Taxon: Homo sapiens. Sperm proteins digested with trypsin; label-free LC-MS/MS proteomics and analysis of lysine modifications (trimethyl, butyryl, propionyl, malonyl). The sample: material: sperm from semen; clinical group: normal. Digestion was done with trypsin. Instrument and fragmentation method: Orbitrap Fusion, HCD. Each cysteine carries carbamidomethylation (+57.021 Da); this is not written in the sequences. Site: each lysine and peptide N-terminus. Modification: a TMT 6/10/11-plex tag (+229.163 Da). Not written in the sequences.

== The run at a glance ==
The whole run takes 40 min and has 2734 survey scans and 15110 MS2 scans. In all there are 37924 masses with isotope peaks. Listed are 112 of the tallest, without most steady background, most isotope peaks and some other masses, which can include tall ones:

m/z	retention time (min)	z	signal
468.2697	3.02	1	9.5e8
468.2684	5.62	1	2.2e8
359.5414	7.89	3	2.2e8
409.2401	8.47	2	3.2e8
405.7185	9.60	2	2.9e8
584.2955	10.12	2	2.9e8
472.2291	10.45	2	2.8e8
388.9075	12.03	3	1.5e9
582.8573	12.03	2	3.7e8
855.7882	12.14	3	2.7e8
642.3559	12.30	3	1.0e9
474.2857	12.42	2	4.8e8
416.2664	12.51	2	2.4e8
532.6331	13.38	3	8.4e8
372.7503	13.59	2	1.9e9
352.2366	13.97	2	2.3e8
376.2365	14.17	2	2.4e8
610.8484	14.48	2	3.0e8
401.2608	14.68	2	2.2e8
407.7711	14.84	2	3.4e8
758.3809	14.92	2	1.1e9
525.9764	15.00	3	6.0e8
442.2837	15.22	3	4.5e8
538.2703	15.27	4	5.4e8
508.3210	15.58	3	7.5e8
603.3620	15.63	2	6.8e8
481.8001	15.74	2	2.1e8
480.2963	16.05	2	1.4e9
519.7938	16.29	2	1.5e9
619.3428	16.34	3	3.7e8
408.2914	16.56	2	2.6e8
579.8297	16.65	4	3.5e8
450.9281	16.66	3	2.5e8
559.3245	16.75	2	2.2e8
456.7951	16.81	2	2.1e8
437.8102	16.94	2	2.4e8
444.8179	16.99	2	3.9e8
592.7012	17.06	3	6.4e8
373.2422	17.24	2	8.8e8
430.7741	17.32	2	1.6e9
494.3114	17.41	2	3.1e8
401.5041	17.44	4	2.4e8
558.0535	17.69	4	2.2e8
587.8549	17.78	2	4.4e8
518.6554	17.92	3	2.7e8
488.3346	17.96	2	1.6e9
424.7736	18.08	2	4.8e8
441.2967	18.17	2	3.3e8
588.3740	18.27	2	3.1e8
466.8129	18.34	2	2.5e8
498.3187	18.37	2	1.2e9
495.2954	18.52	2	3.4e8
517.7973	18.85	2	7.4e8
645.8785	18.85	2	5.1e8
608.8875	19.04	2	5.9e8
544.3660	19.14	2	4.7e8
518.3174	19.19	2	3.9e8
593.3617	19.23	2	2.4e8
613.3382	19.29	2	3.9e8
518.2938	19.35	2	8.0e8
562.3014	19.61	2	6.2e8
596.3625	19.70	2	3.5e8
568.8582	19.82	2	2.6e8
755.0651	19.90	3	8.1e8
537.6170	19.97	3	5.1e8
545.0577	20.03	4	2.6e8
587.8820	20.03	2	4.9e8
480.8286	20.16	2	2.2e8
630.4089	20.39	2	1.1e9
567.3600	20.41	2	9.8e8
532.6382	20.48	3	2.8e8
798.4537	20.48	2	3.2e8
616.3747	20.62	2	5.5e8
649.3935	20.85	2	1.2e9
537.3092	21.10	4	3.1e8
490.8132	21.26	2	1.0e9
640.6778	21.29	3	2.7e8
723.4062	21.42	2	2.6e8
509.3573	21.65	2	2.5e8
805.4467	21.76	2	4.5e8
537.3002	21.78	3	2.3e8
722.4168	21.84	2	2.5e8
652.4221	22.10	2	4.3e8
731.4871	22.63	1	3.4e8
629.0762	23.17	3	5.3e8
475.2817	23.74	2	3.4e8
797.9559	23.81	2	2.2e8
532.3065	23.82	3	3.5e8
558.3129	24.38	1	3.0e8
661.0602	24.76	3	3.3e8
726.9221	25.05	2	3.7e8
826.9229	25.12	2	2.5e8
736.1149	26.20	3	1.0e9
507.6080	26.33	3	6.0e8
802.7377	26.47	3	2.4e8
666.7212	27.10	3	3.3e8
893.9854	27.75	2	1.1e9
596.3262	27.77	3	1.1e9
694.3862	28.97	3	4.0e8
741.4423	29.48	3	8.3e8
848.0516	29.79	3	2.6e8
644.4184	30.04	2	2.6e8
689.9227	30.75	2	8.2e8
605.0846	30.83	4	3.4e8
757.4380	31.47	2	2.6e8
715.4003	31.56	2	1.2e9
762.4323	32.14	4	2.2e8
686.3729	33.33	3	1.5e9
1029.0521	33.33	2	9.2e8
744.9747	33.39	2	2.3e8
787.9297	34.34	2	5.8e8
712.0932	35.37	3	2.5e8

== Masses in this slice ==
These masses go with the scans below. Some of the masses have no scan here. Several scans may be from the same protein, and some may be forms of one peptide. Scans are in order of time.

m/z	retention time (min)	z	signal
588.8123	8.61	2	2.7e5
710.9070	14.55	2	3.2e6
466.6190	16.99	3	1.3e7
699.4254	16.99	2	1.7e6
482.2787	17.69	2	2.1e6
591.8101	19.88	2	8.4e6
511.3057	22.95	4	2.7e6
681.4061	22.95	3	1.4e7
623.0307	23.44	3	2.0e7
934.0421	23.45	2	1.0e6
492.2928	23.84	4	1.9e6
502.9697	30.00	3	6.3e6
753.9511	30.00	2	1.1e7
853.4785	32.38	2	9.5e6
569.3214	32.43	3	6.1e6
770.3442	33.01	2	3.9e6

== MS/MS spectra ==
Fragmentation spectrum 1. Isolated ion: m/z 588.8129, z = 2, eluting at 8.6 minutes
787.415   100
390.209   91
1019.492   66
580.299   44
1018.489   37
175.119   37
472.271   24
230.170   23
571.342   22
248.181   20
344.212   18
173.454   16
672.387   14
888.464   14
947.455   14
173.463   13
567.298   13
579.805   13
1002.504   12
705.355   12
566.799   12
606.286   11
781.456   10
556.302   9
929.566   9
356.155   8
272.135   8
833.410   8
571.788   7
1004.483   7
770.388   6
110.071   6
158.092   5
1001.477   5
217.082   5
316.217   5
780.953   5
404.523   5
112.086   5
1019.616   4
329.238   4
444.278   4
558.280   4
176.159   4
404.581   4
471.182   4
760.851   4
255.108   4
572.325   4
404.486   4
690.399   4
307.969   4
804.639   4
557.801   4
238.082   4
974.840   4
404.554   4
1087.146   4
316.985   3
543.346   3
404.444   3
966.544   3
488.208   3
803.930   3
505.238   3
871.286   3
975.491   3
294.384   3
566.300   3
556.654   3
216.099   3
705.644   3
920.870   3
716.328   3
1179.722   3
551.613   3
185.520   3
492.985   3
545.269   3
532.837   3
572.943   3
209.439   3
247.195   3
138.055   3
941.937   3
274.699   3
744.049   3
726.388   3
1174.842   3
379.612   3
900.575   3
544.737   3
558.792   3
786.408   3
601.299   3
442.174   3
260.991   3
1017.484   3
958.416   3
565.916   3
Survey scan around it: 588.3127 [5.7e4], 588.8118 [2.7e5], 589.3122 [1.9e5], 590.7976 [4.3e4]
Match: NQVTDTNR (confidence 99%)
Identified fragments: imm(R-NH3) at 112.086 | y1-NH3 at 158.092 | y1 at 175.119 | TN internal at 216.099 | TD internal at 217.082 | intact tag at 230.170 | y2-NH3 at 272.135 | a1 at 316.217 | b1 at 344.212 | y3 at 390.209 | a2 at 444.278 | b2 at 472.271 | y4-NH3 at 488.208 | y4 at 505.238 | a3 at 543.346 | b3 at 571.342 | precursor-H2O++ at 579.805 | precursor-NH3++ at 580.299 | y5 at 606.286 | b4 at 672.387 | y6 at 705.355 | b5-NH3 at 770.388 | b5 at 787.415 | y7 at 833.410 | b6 at 888.464 | b7 at 1002.504

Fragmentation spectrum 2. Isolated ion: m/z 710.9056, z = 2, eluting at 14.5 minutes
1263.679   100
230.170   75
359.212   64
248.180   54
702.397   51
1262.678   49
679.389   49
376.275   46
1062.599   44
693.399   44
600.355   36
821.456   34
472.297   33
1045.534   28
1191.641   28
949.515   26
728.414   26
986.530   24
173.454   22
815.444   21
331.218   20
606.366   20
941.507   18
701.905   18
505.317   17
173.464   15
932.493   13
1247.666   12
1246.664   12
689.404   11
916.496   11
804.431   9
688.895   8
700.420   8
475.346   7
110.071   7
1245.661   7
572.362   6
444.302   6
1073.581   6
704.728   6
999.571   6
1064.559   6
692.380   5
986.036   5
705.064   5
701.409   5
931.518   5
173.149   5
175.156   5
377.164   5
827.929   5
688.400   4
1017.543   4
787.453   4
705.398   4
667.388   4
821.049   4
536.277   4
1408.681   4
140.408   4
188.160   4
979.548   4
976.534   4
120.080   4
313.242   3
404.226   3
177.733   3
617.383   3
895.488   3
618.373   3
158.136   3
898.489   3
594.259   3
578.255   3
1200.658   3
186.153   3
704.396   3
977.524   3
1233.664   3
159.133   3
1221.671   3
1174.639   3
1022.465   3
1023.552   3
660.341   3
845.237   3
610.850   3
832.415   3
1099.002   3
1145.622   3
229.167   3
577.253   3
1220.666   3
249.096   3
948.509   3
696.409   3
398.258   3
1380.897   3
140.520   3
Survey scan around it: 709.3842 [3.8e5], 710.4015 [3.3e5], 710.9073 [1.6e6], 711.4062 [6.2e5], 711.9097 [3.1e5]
Match: ELQQSTEK (confidence 99%)
Identified fragments: intact tag at 230.170 | a1 at 331.218 | b1 at 359.212 | y1 at 376.275 | a2 at 444.302 | b2 at 472.297 | y2 at 505.317 | a3 at 572.362 | b3 at 600.355 | y3 at 606.366 | y4 at 693.399 | a4 at 700.420 | precursor-H2O++ at 701.905 | precursor-NH3++ at 702.397 | b4 at 728.414 | a5 at 787.453 | y5-NH3 at 804.431 | b5 at 815.444 | y5 at 821.456 | b6-H2O at 898.489 | b6 at 916.496 | y6-NH3 at 932.493 | y6 at 949.515 | a7 at 1017.543 | b7 at 1045.534 | y7 at 1062.599

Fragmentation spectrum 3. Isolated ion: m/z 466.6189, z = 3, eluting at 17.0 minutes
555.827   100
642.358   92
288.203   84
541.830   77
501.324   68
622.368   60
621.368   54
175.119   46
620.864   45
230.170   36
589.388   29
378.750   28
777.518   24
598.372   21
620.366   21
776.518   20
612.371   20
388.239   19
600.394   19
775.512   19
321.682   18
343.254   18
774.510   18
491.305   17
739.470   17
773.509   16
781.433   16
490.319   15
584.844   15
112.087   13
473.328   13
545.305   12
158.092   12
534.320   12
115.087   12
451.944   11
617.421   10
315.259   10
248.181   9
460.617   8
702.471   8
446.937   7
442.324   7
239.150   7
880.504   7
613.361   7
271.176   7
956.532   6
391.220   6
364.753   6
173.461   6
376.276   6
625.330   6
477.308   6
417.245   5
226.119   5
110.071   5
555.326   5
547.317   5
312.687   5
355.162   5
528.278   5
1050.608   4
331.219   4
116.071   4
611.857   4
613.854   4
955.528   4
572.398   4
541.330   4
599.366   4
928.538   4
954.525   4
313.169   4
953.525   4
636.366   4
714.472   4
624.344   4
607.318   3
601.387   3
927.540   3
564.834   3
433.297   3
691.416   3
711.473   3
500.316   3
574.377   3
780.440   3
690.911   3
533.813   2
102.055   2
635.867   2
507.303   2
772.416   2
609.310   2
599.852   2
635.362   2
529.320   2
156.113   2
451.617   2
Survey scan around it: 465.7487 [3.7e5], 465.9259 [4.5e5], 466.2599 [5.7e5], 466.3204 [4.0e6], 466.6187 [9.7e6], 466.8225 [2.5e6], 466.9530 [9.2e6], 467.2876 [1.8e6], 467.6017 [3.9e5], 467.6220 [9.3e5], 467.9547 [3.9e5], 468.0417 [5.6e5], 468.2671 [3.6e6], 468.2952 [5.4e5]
Match: TGLVRPQELR (confidence 99%)
Identified fragments: imm(E) at 102.055 | imm(R-NH3) at 112.087 | y1-NH3 at 158.092 | y1 at 175.119 | PQ internal at 226.119 | intact tag at 230.170 | y2-NH3 at 271.176 | y2 at 288.203 | y5-NH3++ at 313.169 | y5++ at 321.682 | b1 at 331.219 | PQE internal at 355.162 | b5++ at 378.750 | b2 at 388.239 | y6-NH3++ at 391.220 | y3 at 417.245 | precursor-H2O+++ at 460.617 | a3 at 473.328 | b7++ at 491.305 | b3 at 501.324 | y4-NH3 at 528.278 | y9++ at 534.320 | y4 at 545.305 | b8-NH3++ at 547.317 | b8++ at 555.827 | a4 at 572.398 | b4 at 600.394 | b9++ at 612.371 | y5-H2O at 624.344 | y5-NH3 at 625.330 | y5 at 642.358 | b5-NH3 at 739.470 | y6-H2O at 780.440 | y6-NH3 at 781.433 | y7-NH3 at 880.504 | y9-NH3 at 1050.608

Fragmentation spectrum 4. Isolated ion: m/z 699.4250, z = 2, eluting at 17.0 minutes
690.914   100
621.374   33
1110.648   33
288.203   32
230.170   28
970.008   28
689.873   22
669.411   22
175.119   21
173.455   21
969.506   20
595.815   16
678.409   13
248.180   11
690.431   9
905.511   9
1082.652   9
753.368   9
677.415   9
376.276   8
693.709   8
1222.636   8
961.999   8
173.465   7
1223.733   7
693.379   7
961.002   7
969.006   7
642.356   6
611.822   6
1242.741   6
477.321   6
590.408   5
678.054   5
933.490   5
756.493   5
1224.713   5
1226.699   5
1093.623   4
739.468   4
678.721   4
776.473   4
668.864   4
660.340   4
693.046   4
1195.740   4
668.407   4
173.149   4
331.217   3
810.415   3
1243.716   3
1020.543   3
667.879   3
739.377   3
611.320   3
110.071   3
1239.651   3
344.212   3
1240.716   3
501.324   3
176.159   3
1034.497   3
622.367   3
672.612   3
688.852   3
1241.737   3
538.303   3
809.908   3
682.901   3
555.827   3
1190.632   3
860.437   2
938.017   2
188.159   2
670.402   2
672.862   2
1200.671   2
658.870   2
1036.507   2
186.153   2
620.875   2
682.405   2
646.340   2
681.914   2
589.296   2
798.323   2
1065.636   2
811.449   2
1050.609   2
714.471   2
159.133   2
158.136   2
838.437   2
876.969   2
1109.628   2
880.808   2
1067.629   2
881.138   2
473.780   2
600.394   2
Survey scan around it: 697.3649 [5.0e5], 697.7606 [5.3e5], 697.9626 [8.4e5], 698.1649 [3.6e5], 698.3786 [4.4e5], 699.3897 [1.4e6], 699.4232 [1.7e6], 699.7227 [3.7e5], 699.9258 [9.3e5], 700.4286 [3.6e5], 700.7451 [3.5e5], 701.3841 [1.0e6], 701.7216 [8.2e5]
Same neutral mass as scan 3, in a different charge state and at about the same time. The peaks in common include scan 3's b1, b3, b4, b8++, y1, y2 and y5.
Match: TGLVRPQELR (confidence 98%)
Identified fragments: y1 at 175.119 | intact tag at 230.170 | y2 at 288.203 | b1 at 331.217 | b3 at 501.324 | b8++ at 555.827 | b4 at 600.394 | y5 at 642.356 | precursor-NH3++ at 690.914 | b5-NH3 at 739.468 | b5 at 756.493 | y9-NH3 at 1050.609 | y9 at 1067.629 | a8 at 1082.652 | b8-NH3 at 1093.623 | b8 at 1110.648 | a9 at 1195.740 | b9 at 1223.733

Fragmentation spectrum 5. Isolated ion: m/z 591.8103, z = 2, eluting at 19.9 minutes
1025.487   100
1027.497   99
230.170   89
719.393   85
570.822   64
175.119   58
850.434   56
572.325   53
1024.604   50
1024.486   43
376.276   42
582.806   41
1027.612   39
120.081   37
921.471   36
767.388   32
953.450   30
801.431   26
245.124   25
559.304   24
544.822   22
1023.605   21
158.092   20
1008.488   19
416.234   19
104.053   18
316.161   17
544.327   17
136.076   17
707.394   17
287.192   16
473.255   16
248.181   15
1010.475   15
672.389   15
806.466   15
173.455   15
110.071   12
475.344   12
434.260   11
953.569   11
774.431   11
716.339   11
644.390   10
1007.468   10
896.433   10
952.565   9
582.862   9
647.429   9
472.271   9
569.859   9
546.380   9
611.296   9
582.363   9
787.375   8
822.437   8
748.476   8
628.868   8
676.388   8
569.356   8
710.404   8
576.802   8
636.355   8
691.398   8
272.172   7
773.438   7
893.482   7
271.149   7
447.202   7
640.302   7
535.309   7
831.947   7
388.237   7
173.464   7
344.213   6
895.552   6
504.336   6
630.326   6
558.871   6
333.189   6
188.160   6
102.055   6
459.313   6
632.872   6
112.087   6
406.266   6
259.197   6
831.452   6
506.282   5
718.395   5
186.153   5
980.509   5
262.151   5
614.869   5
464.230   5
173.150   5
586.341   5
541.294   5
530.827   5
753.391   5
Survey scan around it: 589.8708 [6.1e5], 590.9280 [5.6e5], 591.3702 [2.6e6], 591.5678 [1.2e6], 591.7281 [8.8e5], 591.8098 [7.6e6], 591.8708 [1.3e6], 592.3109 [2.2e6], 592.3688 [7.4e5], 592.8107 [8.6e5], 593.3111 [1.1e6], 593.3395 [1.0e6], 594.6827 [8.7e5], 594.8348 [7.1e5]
Match: GEGVFMASR (confidence 99%)
Identified fragments: imm(E) at 102.055 | imm(M) at 104.053 | imm(R-NH3) at 112.087 | imm(F) at 120.081 | y1-NH3 at 158.092 | y1 at 175.119 | intact tag at 230.170 | y2-NH3 at 245.124 | a1 at 259.197 | y2 at 262.151 | b1 at 287.192 | y3-NH3 at 316.161 | y3 at 333.189 | a2 at 388.237 | b2 at 416.234 | y4-NH3 at 447.202 | y4 at 464.230 | b3 at 473.255 | a4 at 544.327 | b4 at 572.325 | precursor-H2O++ at 582.806 | y5 at 611.296 | a5 at 691.398 | b5 at 719.393 | y7 at 767.388 | a6 at 822.437 | b6 at 850.434 | a7 at 893.482 | y8 at 896.433 | b7 at 921.471

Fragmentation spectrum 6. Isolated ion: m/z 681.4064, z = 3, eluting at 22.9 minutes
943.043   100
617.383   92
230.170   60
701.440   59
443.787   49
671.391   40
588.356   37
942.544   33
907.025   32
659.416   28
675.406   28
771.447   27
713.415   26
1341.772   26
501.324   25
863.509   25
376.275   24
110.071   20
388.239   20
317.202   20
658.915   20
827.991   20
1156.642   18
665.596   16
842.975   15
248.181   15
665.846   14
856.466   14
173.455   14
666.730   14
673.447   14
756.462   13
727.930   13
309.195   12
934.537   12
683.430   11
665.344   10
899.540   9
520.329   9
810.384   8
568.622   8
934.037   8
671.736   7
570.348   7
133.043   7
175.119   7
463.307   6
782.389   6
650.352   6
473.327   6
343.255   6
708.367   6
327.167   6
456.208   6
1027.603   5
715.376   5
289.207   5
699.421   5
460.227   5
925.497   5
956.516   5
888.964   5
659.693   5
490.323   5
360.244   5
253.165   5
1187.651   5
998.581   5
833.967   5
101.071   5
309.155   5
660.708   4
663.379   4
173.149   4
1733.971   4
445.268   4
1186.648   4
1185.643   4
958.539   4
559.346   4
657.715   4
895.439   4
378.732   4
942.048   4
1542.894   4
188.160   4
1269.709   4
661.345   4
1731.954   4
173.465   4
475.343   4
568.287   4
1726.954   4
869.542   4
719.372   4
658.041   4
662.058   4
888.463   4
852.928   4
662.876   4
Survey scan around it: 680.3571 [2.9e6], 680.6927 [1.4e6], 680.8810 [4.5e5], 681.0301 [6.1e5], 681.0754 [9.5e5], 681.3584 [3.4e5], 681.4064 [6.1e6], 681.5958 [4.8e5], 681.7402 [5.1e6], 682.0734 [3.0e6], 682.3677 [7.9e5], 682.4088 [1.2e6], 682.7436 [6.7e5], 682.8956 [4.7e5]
Match: SALSLPTQELRPGSK (confidence 99%)
Identified fragments: imm(Q) at 101.071 | intact tag at 230.170 | a1 at 289.207 | PTQ-H2O internal at 309.155 | y4++ at 309.195 | b1 at 317.202 | PTQ internal at 327.167 | a2 at 360.244 | y1 at 376.275 | y5-NH3++ at 378.732 | b2 at 388.239 | y6++ at 443.787 | PTQE internal at 456.208 | y2 at 463.307 | a3 at 473.327 | b3 at 501.324 | y3 at 520.329 | b4-H2O at 570.348 | b4 at 588.356 | y4 at 617.383 | y10-NH3++ at 662.876 | y10-NH3++ M+1 at 663.379 | y10++ at 671.391 | a5 at 673.447 | precursor-H2O+++ at 675.406 | b5-H2O at 683.430 | b5 at 701.440 | b11++ at 713.415 | y11++ at 727.930 | y5-NH3 at 756.462 | y12++ at 771.447 | y13++ at 827.991 | b14++ at 833.967 | y14++ at 863.509 | y6-NH3 at 869.542 | b7 at 899.540 | y7-NH3 at 998.581 | b8 at 1027.603 | b9 at 1156.642 | y10 at 1341.772

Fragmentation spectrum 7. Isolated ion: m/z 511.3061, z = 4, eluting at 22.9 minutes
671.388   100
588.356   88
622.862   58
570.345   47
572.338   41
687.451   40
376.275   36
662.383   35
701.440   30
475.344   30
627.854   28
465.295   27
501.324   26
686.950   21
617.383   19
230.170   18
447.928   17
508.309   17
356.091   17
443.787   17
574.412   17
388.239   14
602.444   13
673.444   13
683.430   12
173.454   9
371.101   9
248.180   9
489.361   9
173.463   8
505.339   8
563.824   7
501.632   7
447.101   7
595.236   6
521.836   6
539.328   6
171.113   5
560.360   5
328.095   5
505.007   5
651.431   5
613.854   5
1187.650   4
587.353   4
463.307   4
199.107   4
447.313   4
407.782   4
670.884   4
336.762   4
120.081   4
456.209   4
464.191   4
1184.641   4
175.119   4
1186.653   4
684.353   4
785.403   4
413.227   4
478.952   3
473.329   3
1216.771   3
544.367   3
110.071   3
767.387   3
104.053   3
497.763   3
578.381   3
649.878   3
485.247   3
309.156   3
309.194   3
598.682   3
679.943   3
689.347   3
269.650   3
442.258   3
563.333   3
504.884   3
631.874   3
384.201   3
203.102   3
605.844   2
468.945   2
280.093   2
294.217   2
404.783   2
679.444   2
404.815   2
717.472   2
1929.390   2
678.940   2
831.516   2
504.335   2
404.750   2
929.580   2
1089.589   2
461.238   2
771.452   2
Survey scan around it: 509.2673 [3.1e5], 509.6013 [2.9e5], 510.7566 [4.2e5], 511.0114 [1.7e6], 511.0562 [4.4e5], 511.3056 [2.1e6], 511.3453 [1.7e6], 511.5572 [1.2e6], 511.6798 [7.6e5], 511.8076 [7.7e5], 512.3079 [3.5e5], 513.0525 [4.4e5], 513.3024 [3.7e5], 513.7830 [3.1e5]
The same neutral mass as scan 6, in a different charge state and at about the same time. Recurring here: scan 6's b5, y1, y2, y4, y4++, y6++, y10++ and y12++.
Match: SALSLPTQELRPGSK (confidence 99%)
Identified fragments: PT-CO internal at 171.113 | PT internal at 199.107 | intact tag at 230.170 | y4++ at 309.194 | y1 at 376.275 | b2 at 388.239 | y6++ at 443.787 | y10+++ at 447.928 | PTQE internal at 456.209 | y2 at 463.307 | a3 at 473.329 | b3 at 501.324 | y7++ at 508.309 | a4 at 560.360 | y8-H2O++ at 563.333 | y8-NH3++ at 563.824 | b4-H2O at 570.345 | y8++ at 572.338 | b4 at 588.356 | y9-H2O++ at 613.854 | y4 at 617.383 | y9++ at 622.862 | y10-H2O++ at 662.383 | y10++ at 671.388 | a5 at 673.444 | b5-H2O at 683.430 | b5 at 701.440 | y12++ at 771.452
Probably mixed in: KLNDLIK (3+), giving y2 at 489.361 | y3 at 602.444 | y4 at 717.472 | y5 at 831.516 | b4 at 929.580

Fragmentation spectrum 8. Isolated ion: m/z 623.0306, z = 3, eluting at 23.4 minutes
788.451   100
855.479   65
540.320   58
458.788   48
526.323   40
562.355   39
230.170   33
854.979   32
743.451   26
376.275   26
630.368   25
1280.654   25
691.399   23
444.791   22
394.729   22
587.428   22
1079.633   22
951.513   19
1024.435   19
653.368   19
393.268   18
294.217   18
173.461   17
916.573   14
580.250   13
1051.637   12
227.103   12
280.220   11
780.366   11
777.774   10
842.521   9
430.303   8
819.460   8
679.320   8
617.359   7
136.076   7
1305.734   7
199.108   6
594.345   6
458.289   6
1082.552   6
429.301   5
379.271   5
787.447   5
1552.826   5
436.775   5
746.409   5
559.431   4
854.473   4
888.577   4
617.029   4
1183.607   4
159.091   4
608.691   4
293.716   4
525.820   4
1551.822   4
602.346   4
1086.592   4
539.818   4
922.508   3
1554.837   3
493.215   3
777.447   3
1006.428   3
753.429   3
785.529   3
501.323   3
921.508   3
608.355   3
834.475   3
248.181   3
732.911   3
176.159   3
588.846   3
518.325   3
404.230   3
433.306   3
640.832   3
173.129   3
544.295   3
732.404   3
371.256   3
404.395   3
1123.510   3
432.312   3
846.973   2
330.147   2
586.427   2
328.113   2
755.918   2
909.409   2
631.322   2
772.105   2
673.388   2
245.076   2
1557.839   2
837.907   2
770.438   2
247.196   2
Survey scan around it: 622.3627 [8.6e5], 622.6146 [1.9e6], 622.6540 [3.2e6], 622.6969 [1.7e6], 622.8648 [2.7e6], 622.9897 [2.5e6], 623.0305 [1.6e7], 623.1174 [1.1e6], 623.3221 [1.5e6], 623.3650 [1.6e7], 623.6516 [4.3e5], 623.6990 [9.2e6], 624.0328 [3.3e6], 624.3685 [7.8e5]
Match: KPTMYPEWK (confidence 99%)
Identified fragments: imm(Y) at 136.076 | imm(W) at 159.091 | PT internal at 199.108 | PE internal at 227.103 | intact tag at 230.170 | b1++ at 294.217 | PTM internal at 330.147 | y1 at 376.275 | b3++ at 393.268 | y4++ at 394.729 | b4++ at 458.788 | PTMY internal at 493.215 | b5++ at 540.320 | a1 at 559.431 | y2 at 562.355 | b1 at 587.428 | b6++ at 588.846 | precursor-H2O+++ at 617.029 | precursor-NH3+++ at 617.359 | y8++ at 640.832 | b7++ at 653.368 | y3-H2O at 673.388 | y3 at 691.399 | b8++ at 746.409 | y4-H2O at 770.438 | b3 at 785.529 | y4 at 788.451 | a4 at 888.577 | b4 at 916.573 | y5 at 951.513 | a5 at 1051.637 | b5 at 1079.633 | y6 at 1082.552 | y7 at 1183.607 | y8 at 1280.654 | b7 at 1305.734

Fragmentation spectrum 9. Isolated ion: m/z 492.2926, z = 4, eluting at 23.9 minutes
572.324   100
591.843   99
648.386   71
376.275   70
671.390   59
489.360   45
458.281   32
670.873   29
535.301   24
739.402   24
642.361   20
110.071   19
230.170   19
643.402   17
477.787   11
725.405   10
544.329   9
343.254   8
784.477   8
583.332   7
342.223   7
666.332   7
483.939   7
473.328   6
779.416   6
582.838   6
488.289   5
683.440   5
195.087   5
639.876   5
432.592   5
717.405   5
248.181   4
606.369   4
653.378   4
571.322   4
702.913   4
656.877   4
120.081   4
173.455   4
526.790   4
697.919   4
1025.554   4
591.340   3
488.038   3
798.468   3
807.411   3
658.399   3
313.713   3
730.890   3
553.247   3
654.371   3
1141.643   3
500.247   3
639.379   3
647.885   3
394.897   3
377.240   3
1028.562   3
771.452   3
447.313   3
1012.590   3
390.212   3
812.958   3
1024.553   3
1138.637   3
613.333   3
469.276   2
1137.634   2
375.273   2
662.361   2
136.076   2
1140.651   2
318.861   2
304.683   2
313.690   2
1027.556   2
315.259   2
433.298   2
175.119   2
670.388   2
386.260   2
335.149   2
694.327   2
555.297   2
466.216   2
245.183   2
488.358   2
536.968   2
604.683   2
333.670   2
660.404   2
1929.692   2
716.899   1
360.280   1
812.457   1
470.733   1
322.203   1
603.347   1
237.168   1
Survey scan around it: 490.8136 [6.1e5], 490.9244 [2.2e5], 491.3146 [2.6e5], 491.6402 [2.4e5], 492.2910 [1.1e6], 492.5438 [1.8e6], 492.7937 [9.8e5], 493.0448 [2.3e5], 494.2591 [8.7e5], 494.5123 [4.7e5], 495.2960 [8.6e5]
Match: LDNVLLDRDGHIK (confidence 99%)
Identified fragments: imm(H) at 110.071 | GH internal at 195.087 | intact tag at 230.170 | y2++ at 245.183 | y3++ at 313.713 | a1 at 315.259 | y6+++ at 318.861 | y4++ at 342.223 | b1 at 343.254 | y1 at 376.275 | y8+++ at 394.897 | y9+++ at 432.592 | b2 at 458.281 | RDGH internal at 466.216 | y6-NH3++ at 469.276 | y6++ at 477.787 | precursor-NH3++++ at 488.038 | precursor-NH3++++ M+1 at 488.289 | y2 at 489.360 | LDRD internal at 500.247 | y7-NH3++ at 526.790 | y7++ at 535.301 | a3 at 544.329 | b3-NH3 at 555.297 | b3 at 572.324 | y8-H2O++ at 582.838 | y8-NH3++ at 583.332 | y8++ at 591.843 | y9-H2O++ at 639.379 | y9-NH3++ at 639.876 | b9++ at 642.361 | a4 at 643.402 | y9++ at 648.386 | b4-H2O at 653.378 | b4-NH3 at 654.371 | b10-NH3++ at 662.361 | b10++ at 670.873 | b4 at 671.390 | y4 at 683.440 | y10++ at 697.919 | b11-NH3++ at 730.890 | b11++ at 739.402 | b5 at 784.477 | y5 at 798.468 | y12++ at 812.457 | y12++ M+1 at 812.958 | b7 at 1012.590

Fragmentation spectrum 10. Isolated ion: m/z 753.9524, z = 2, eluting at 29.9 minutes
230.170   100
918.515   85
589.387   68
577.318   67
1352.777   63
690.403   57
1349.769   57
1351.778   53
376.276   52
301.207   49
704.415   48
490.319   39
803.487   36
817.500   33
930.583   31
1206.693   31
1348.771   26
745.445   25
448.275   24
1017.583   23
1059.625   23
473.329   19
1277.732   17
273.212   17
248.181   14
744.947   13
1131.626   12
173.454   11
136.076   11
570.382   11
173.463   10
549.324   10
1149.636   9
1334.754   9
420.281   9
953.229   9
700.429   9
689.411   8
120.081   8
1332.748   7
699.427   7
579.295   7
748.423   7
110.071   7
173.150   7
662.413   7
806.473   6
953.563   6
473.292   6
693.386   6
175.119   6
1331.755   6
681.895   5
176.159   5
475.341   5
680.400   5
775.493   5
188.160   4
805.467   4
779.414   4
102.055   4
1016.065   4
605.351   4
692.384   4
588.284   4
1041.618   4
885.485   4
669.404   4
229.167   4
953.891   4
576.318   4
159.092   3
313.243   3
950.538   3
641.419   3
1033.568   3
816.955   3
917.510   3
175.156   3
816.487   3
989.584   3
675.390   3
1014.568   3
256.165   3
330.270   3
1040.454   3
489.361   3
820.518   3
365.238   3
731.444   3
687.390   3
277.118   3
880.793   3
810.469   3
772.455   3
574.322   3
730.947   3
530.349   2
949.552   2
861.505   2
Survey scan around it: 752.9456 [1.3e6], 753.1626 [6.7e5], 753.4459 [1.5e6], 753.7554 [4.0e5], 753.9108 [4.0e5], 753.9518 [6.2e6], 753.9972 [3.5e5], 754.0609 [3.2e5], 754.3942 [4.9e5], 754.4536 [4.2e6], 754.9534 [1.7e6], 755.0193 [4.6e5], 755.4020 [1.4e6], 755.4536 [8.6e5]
Match: AFELIDVNK (confidence 99%)
Identified fragments: imm(E) at 102.055 | imm(F) at 120.081 | intact tag at 230.170 | a1 at 273.212 | FE internal at 277.118 | b1 at 301.207 | y1 at 376.276 | a2 at 420.281 | b2 at 448.275 | y2-NH3 at 473.292 | y2 at 490.319 | a3 at 549.324 | b3 at 577.318 | y3 at 589.387 | y4-NH3 at 687.390 | b4 at 690.403 | y4 at 704.415 | precursor-H2O++ at 744.947 | a5 at 775.493 | b5 at 803.487 | y5 at 817.500 | b6 at 918.515 | y6 at 930.583 | a7 at 989.584 | b7 at 1017.583 | y7-H2O at 1041.618 | y7 at 1059.625 | b8 at 1131.626 | y8 at 1206.693

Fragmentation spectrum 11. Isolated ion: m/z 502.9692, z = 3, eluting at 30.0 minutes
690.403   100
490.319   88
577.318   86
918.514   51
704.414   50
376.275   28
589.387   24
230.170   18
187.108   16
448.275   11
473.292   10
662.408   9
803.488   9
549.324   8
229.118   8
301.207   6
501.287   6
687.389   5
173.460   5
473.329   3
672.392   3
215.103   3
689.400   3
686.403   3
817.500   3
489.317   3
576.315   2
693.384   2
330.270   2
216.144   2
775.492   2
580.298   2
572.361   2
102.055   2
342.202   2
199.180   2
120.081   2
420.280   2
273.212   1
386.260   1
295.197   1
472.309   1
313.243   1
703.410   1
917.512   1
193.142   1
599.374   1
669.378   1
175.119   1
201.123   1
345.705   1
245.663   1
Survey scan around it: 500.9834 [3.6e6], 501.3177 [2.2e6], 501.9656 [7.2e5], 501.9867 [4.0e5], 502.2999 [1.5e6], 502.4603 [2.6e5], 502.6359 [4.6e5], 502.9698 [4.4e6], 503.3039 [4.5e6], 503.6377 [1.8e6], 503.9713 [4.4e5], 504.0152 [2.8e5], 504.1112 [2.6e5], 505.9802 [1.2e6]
The same neutral mass as scan 10, in a different charge state and at about the same time. The peaks in common include that scan's b4, b5, b6, y1, y2, y3, y4 and y5.
Match: AFELIDVNK (confidence 99%)
Identified fragments: imm(E) at 102.055 | imm(F) at 120.081 | DV-CO internal at 187.108 | ID-CO internal at 201.123 | DV internal at 215.103 | ID internal at 229.118 | intact tag at 230.170 | y2++ at 245.663 | a1 at 273.212 | y3++ at 295.197 | b1 at 301.207 | LID internal at 342.202 | y1 at 376.275 | a2 at 420.280 | b2 at 448.275 | y2-H2O at 472.309 | y2-NH3 at 473.292 | y2 at 490.319 | a3 at 549.324 | y3-NH3 at 572.361 | b3 at 577.318 | y3 at 589.387 | a4 at 662.408 | b4-H2O at 672.392 | y4-H2O at 686.403 | y4-NH3 at 687.389 | b4 at 690.403 | y4 at 704.414 | a5 at 775.492 | b5 at 803.488 | y5 at 817.500 | b6 at 918.514

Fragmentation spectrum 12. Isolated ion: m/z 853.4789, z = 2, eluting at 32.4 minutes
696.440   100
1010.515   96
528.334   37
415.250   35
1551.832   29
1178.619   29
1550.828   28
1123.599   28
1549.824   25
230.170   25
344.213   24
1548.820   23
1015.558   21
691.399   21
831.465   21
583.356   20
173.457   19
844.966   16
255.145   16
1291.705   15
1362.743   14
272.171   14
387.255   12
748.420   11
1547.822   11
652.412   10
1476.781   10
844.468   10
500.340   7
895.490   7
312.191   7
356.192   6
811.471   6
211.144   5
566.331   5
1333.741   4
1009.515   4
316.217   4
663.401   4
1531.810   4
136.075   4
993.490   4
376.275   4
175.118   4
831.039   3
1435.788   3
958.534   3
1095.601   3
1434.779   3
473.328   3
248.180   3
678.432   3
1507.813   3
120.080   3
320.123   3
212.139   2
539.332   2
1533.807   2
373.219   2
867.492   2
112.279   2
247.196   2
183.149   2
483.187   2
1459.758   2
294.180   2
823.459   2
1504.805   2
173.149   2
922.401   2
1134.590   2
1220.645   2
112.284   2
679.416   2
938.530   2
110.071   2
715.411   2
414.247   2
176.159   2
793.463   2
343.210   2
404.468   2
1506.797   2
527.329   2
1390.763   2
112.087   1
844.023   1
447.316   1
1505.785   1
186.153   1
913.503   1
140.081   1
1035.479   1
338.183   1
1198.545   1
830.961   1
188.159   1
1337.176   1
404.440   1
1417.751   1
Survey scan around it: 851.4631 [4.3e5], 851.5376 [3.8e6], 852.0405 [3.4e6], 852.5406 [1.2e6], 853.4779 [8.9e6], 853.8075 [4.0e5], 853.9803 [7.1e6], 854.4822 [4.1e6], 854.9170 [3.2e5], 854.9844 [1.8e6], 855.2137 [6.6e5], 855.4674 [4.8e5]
Match: NALYGFDIPLTPR (confidence 99%)
Identified fragments: imm(R-NH3) at 112.087 | imm(F) at 120.080 | imm(Y) at 136.075 | y1 at 175.118 | IP-CO internal at 183.149 | IP internal at 211.144 | intact tag at 230.170 | y2-NH3 at 255.145 | y2 at 272.171 | PLT-H2O internal at 294.180 | PLT internal at 312.191 | a1 at 316.217 | GFD internal at 320.123 | b1 at 344.213 | y3-NH3 at 356.192 | y3 at 373.219 | a2 at 387.255 | b2 at 415.250 | YGFD internal at 483.187 | a3 at 500.340 | b3 at 528.334 | y5-NH3 at 566.331 | y5 at 583.356 | a4 at 663.401 | y6-H2O at 678.432 | y6-NH3 at 679.416 | b4 at 691.399 | y6 at 696.440 | b5 at 748.420 | y7-H2O at 793.463 | y7 at 811.471 | precursor-H2O++ at 844.468 | precursor-NH3++ at 844.966 | a6 at 867.492 | b6 at 895.490 | y8 at 958.534 | b7-NH3 at 993.490 | b7 at 1010.515 | y9 at 1015.558 | a8 at 1095.601 | b8 at 1123.599 | y10 at 1178.619 | b9 at 1220.645 | y11 at 1291.705 | b10 at 1333.741 | y12 at 1362.743 | b11-NH3 at 1417.751 | b11 at 1434.779 | b11 M+1 at 1435.788

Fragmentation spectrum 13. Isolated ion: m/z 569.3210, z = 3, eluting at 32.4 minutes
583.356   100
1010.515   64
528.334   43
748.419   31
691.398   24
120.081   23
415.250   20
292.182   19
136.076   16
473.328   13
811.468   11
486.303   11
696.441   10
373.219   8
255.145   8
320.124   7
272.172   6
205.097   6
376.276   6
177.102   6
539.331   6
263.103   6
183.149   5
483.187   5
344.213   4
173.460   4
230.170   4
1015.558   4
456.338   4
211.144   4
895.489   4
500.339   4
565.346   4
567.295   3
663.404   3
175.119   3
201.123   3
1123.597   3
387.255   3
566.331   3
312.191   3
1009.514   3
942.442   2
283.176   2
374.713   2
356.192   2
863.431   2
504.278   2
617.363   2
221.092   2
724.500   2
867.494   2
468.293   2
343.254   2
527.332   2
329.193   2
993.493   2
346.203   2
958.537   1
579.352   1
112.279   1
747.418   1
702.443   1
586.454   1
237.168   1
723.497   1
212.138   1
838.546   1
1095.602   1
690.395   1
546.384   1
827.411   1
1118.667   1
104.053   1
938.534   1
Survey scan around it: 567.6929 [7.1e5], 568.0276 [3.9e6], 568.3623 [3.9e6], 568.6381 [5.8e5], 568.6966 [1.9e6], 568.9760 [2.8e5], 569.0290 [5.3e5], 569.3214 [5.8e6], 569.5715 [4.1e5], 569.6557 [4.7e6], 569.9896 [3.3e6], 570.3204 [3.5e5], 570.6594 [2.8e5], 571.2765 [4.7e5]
The same neutral mass as scan 12, in a different charge state and at about the same time. Shared peaks include that scan's y1, y2, y3, y5, y6, y7, y8 and y9.
Match: NALYGFDIPLTPR (confidence 99%)
Identified fragments: imm(F) at 120.081 | imm(Y) at 136.076 | y1 at 175.119 | GF-CO internal at 177.102 | IP-CO internal at 183.149 | GF internal at 205.097 | IP internal at 211.144 | YG internal at 221.092 | intact tag at 230.170 | y2-NH3 at 255.145 | FD internal at 263.103 | y2 at 272.172 | y5-H2O++ at 283.176 | y5++ at 292.182 | PLT internal at 312.191 | GFD internal at 320.124 | b1 at 344.213 | y3-NH3 at 356.192 | y3 at 373.219 | a2 at 387.255 | b2 at 415.250 | y4-H2O at 468.293 | YGFD internal at 483.187 | y4 at 486.303 | a3 at 500.339 | b3 at 528.334 | y5-H2O at 565.346 | y5-NH3 at 566.331 | y5 at 583.356 | a4 at 663.404 | b4 at 691.398 | y6 at 696.441 | b5 at 748.419 | y7 at 811.468 | a6 at 867.494 | b6 at 895.489 | y8 at 958.537 | b7-NH3 at 993.493 | b7 at 1010.515 | y9 at 1015.558 | a8 at 1095.602 | b8 at 1123.597

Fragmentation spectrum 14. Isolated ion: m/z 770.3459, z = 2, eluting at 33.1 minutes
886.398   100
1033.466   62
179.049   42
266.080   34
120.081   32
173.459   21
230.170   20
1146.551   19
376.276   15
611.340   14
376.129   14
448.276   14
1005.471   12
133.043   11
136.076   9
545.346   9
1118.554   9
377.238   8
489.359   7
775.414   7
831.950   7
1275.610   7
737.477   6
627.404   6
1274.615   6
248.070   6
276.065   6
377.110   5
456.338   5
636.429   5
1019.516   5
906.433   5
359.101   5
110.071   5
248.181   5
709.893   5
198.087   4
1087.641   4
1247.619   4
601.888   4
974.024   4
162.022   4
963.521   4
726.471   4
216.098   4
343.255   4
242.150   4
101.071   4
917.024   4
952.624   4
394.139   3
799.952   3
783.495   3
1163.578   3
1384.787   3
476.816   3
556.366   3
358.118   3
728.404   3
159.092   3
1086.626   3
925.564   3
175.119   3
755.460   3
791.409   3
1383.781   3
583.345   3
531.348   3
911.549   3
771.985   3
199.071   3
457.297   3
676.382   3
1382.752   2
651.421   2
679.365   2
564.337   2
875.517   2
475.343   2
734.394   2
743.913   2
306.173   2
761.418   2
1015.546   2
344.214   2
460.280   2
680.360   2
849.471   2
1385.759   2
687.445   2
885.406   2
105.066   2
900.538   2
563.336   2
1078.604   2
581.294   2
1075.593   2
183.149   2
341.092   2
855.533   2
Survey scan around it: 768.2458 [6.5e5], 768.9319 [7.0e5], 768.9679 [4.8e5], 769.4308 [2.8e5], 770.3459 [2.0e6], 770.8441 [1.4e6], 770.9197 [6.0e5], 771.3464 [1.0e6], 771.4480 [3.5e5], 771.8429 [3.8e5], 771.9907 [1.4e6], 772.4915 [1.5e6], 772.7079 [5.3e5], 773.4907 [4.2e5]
Match: FAYCDFIQSC (confidence 99%)
Identified fragments: imm(Q) at 101.071 | imm(F) at 120.081 | imm(C(cam)) at 133.043 | imm(Y) at 136.076 | y1 at 179.049 | QS-H2O internal at 198.087 | QS internal at 216.098 | intact tag at 230.170 | IQ internal at 242.150 | y2-H2O at 248.070 | y2 at 266.080 | CD internal at 276.065 | y3-H2O at 376.129 | y3-NH3 at 377.110 | b1 at 377.238 | y3 at 394.139 | b2 at 448.276 | a3 at 583.345 | b3 at 611.340 | b5 at 886.398 | a6 at 1005.471 | b6 at 1033.466 | a7 at 1118.554 | b7 at 1146.551 | b8 at 1274.615 | b8 M+1 at 1275.610

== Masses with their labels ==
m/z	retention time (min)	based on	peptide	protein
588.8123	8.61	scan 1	NQVTDTNR	EXOC6B
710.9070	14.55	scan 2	ELQQSTEK	EFCAB6
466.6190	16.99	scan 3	TGLVRPQELR	EFCAB6
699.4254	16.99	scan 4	TGLVRPQELR	EFCAB6
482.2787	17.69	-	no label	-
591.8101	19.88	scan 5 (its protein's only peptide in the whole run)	GEGVFMASR	DYNLT2B (rests on one peptide)
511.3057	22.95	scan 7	SALSLPTQELRPGSK	EFCAB6
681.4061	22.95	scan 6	SALSLPTQELRPGSK	EFCAB6
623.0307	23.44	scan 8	KPTMYPEWK	PRKCD
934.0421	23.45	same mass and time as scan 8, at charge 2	KPTMYPEWK	PRKCD
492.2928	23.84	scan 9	LDNVLLDRDGHIK	PRKCD
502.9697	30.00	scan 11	AFELIDVNK	EFCAB6
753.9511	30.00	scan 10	AFELIDVNK	EFCAB6
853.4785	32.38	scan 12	NALYGFDIPLTPR	EFCAB6
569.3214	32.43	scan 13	NALYGFDIPLTPR	EFCAB6
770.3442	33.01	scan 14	FAYCDFIQSC	EFCAB6

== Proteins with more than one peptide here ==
- Scans 2, 3, 4, 6, 7, 10, 11, 12, 13 and 14: 6 peptides of EF-hand calcium-binding domain-containing protein 6 (EFCAB6, Q5THR3). These scans cover residues 180-198, 874-886, 947-954, 1273-1287 and 1379-1388 of its 1501 residues.
- Scans 8 and 9: 2 peptides of Protein kinase C delta type (PRKCD, Q05655). These scans cover residues 48-56 and 476-488 of its 676 residues.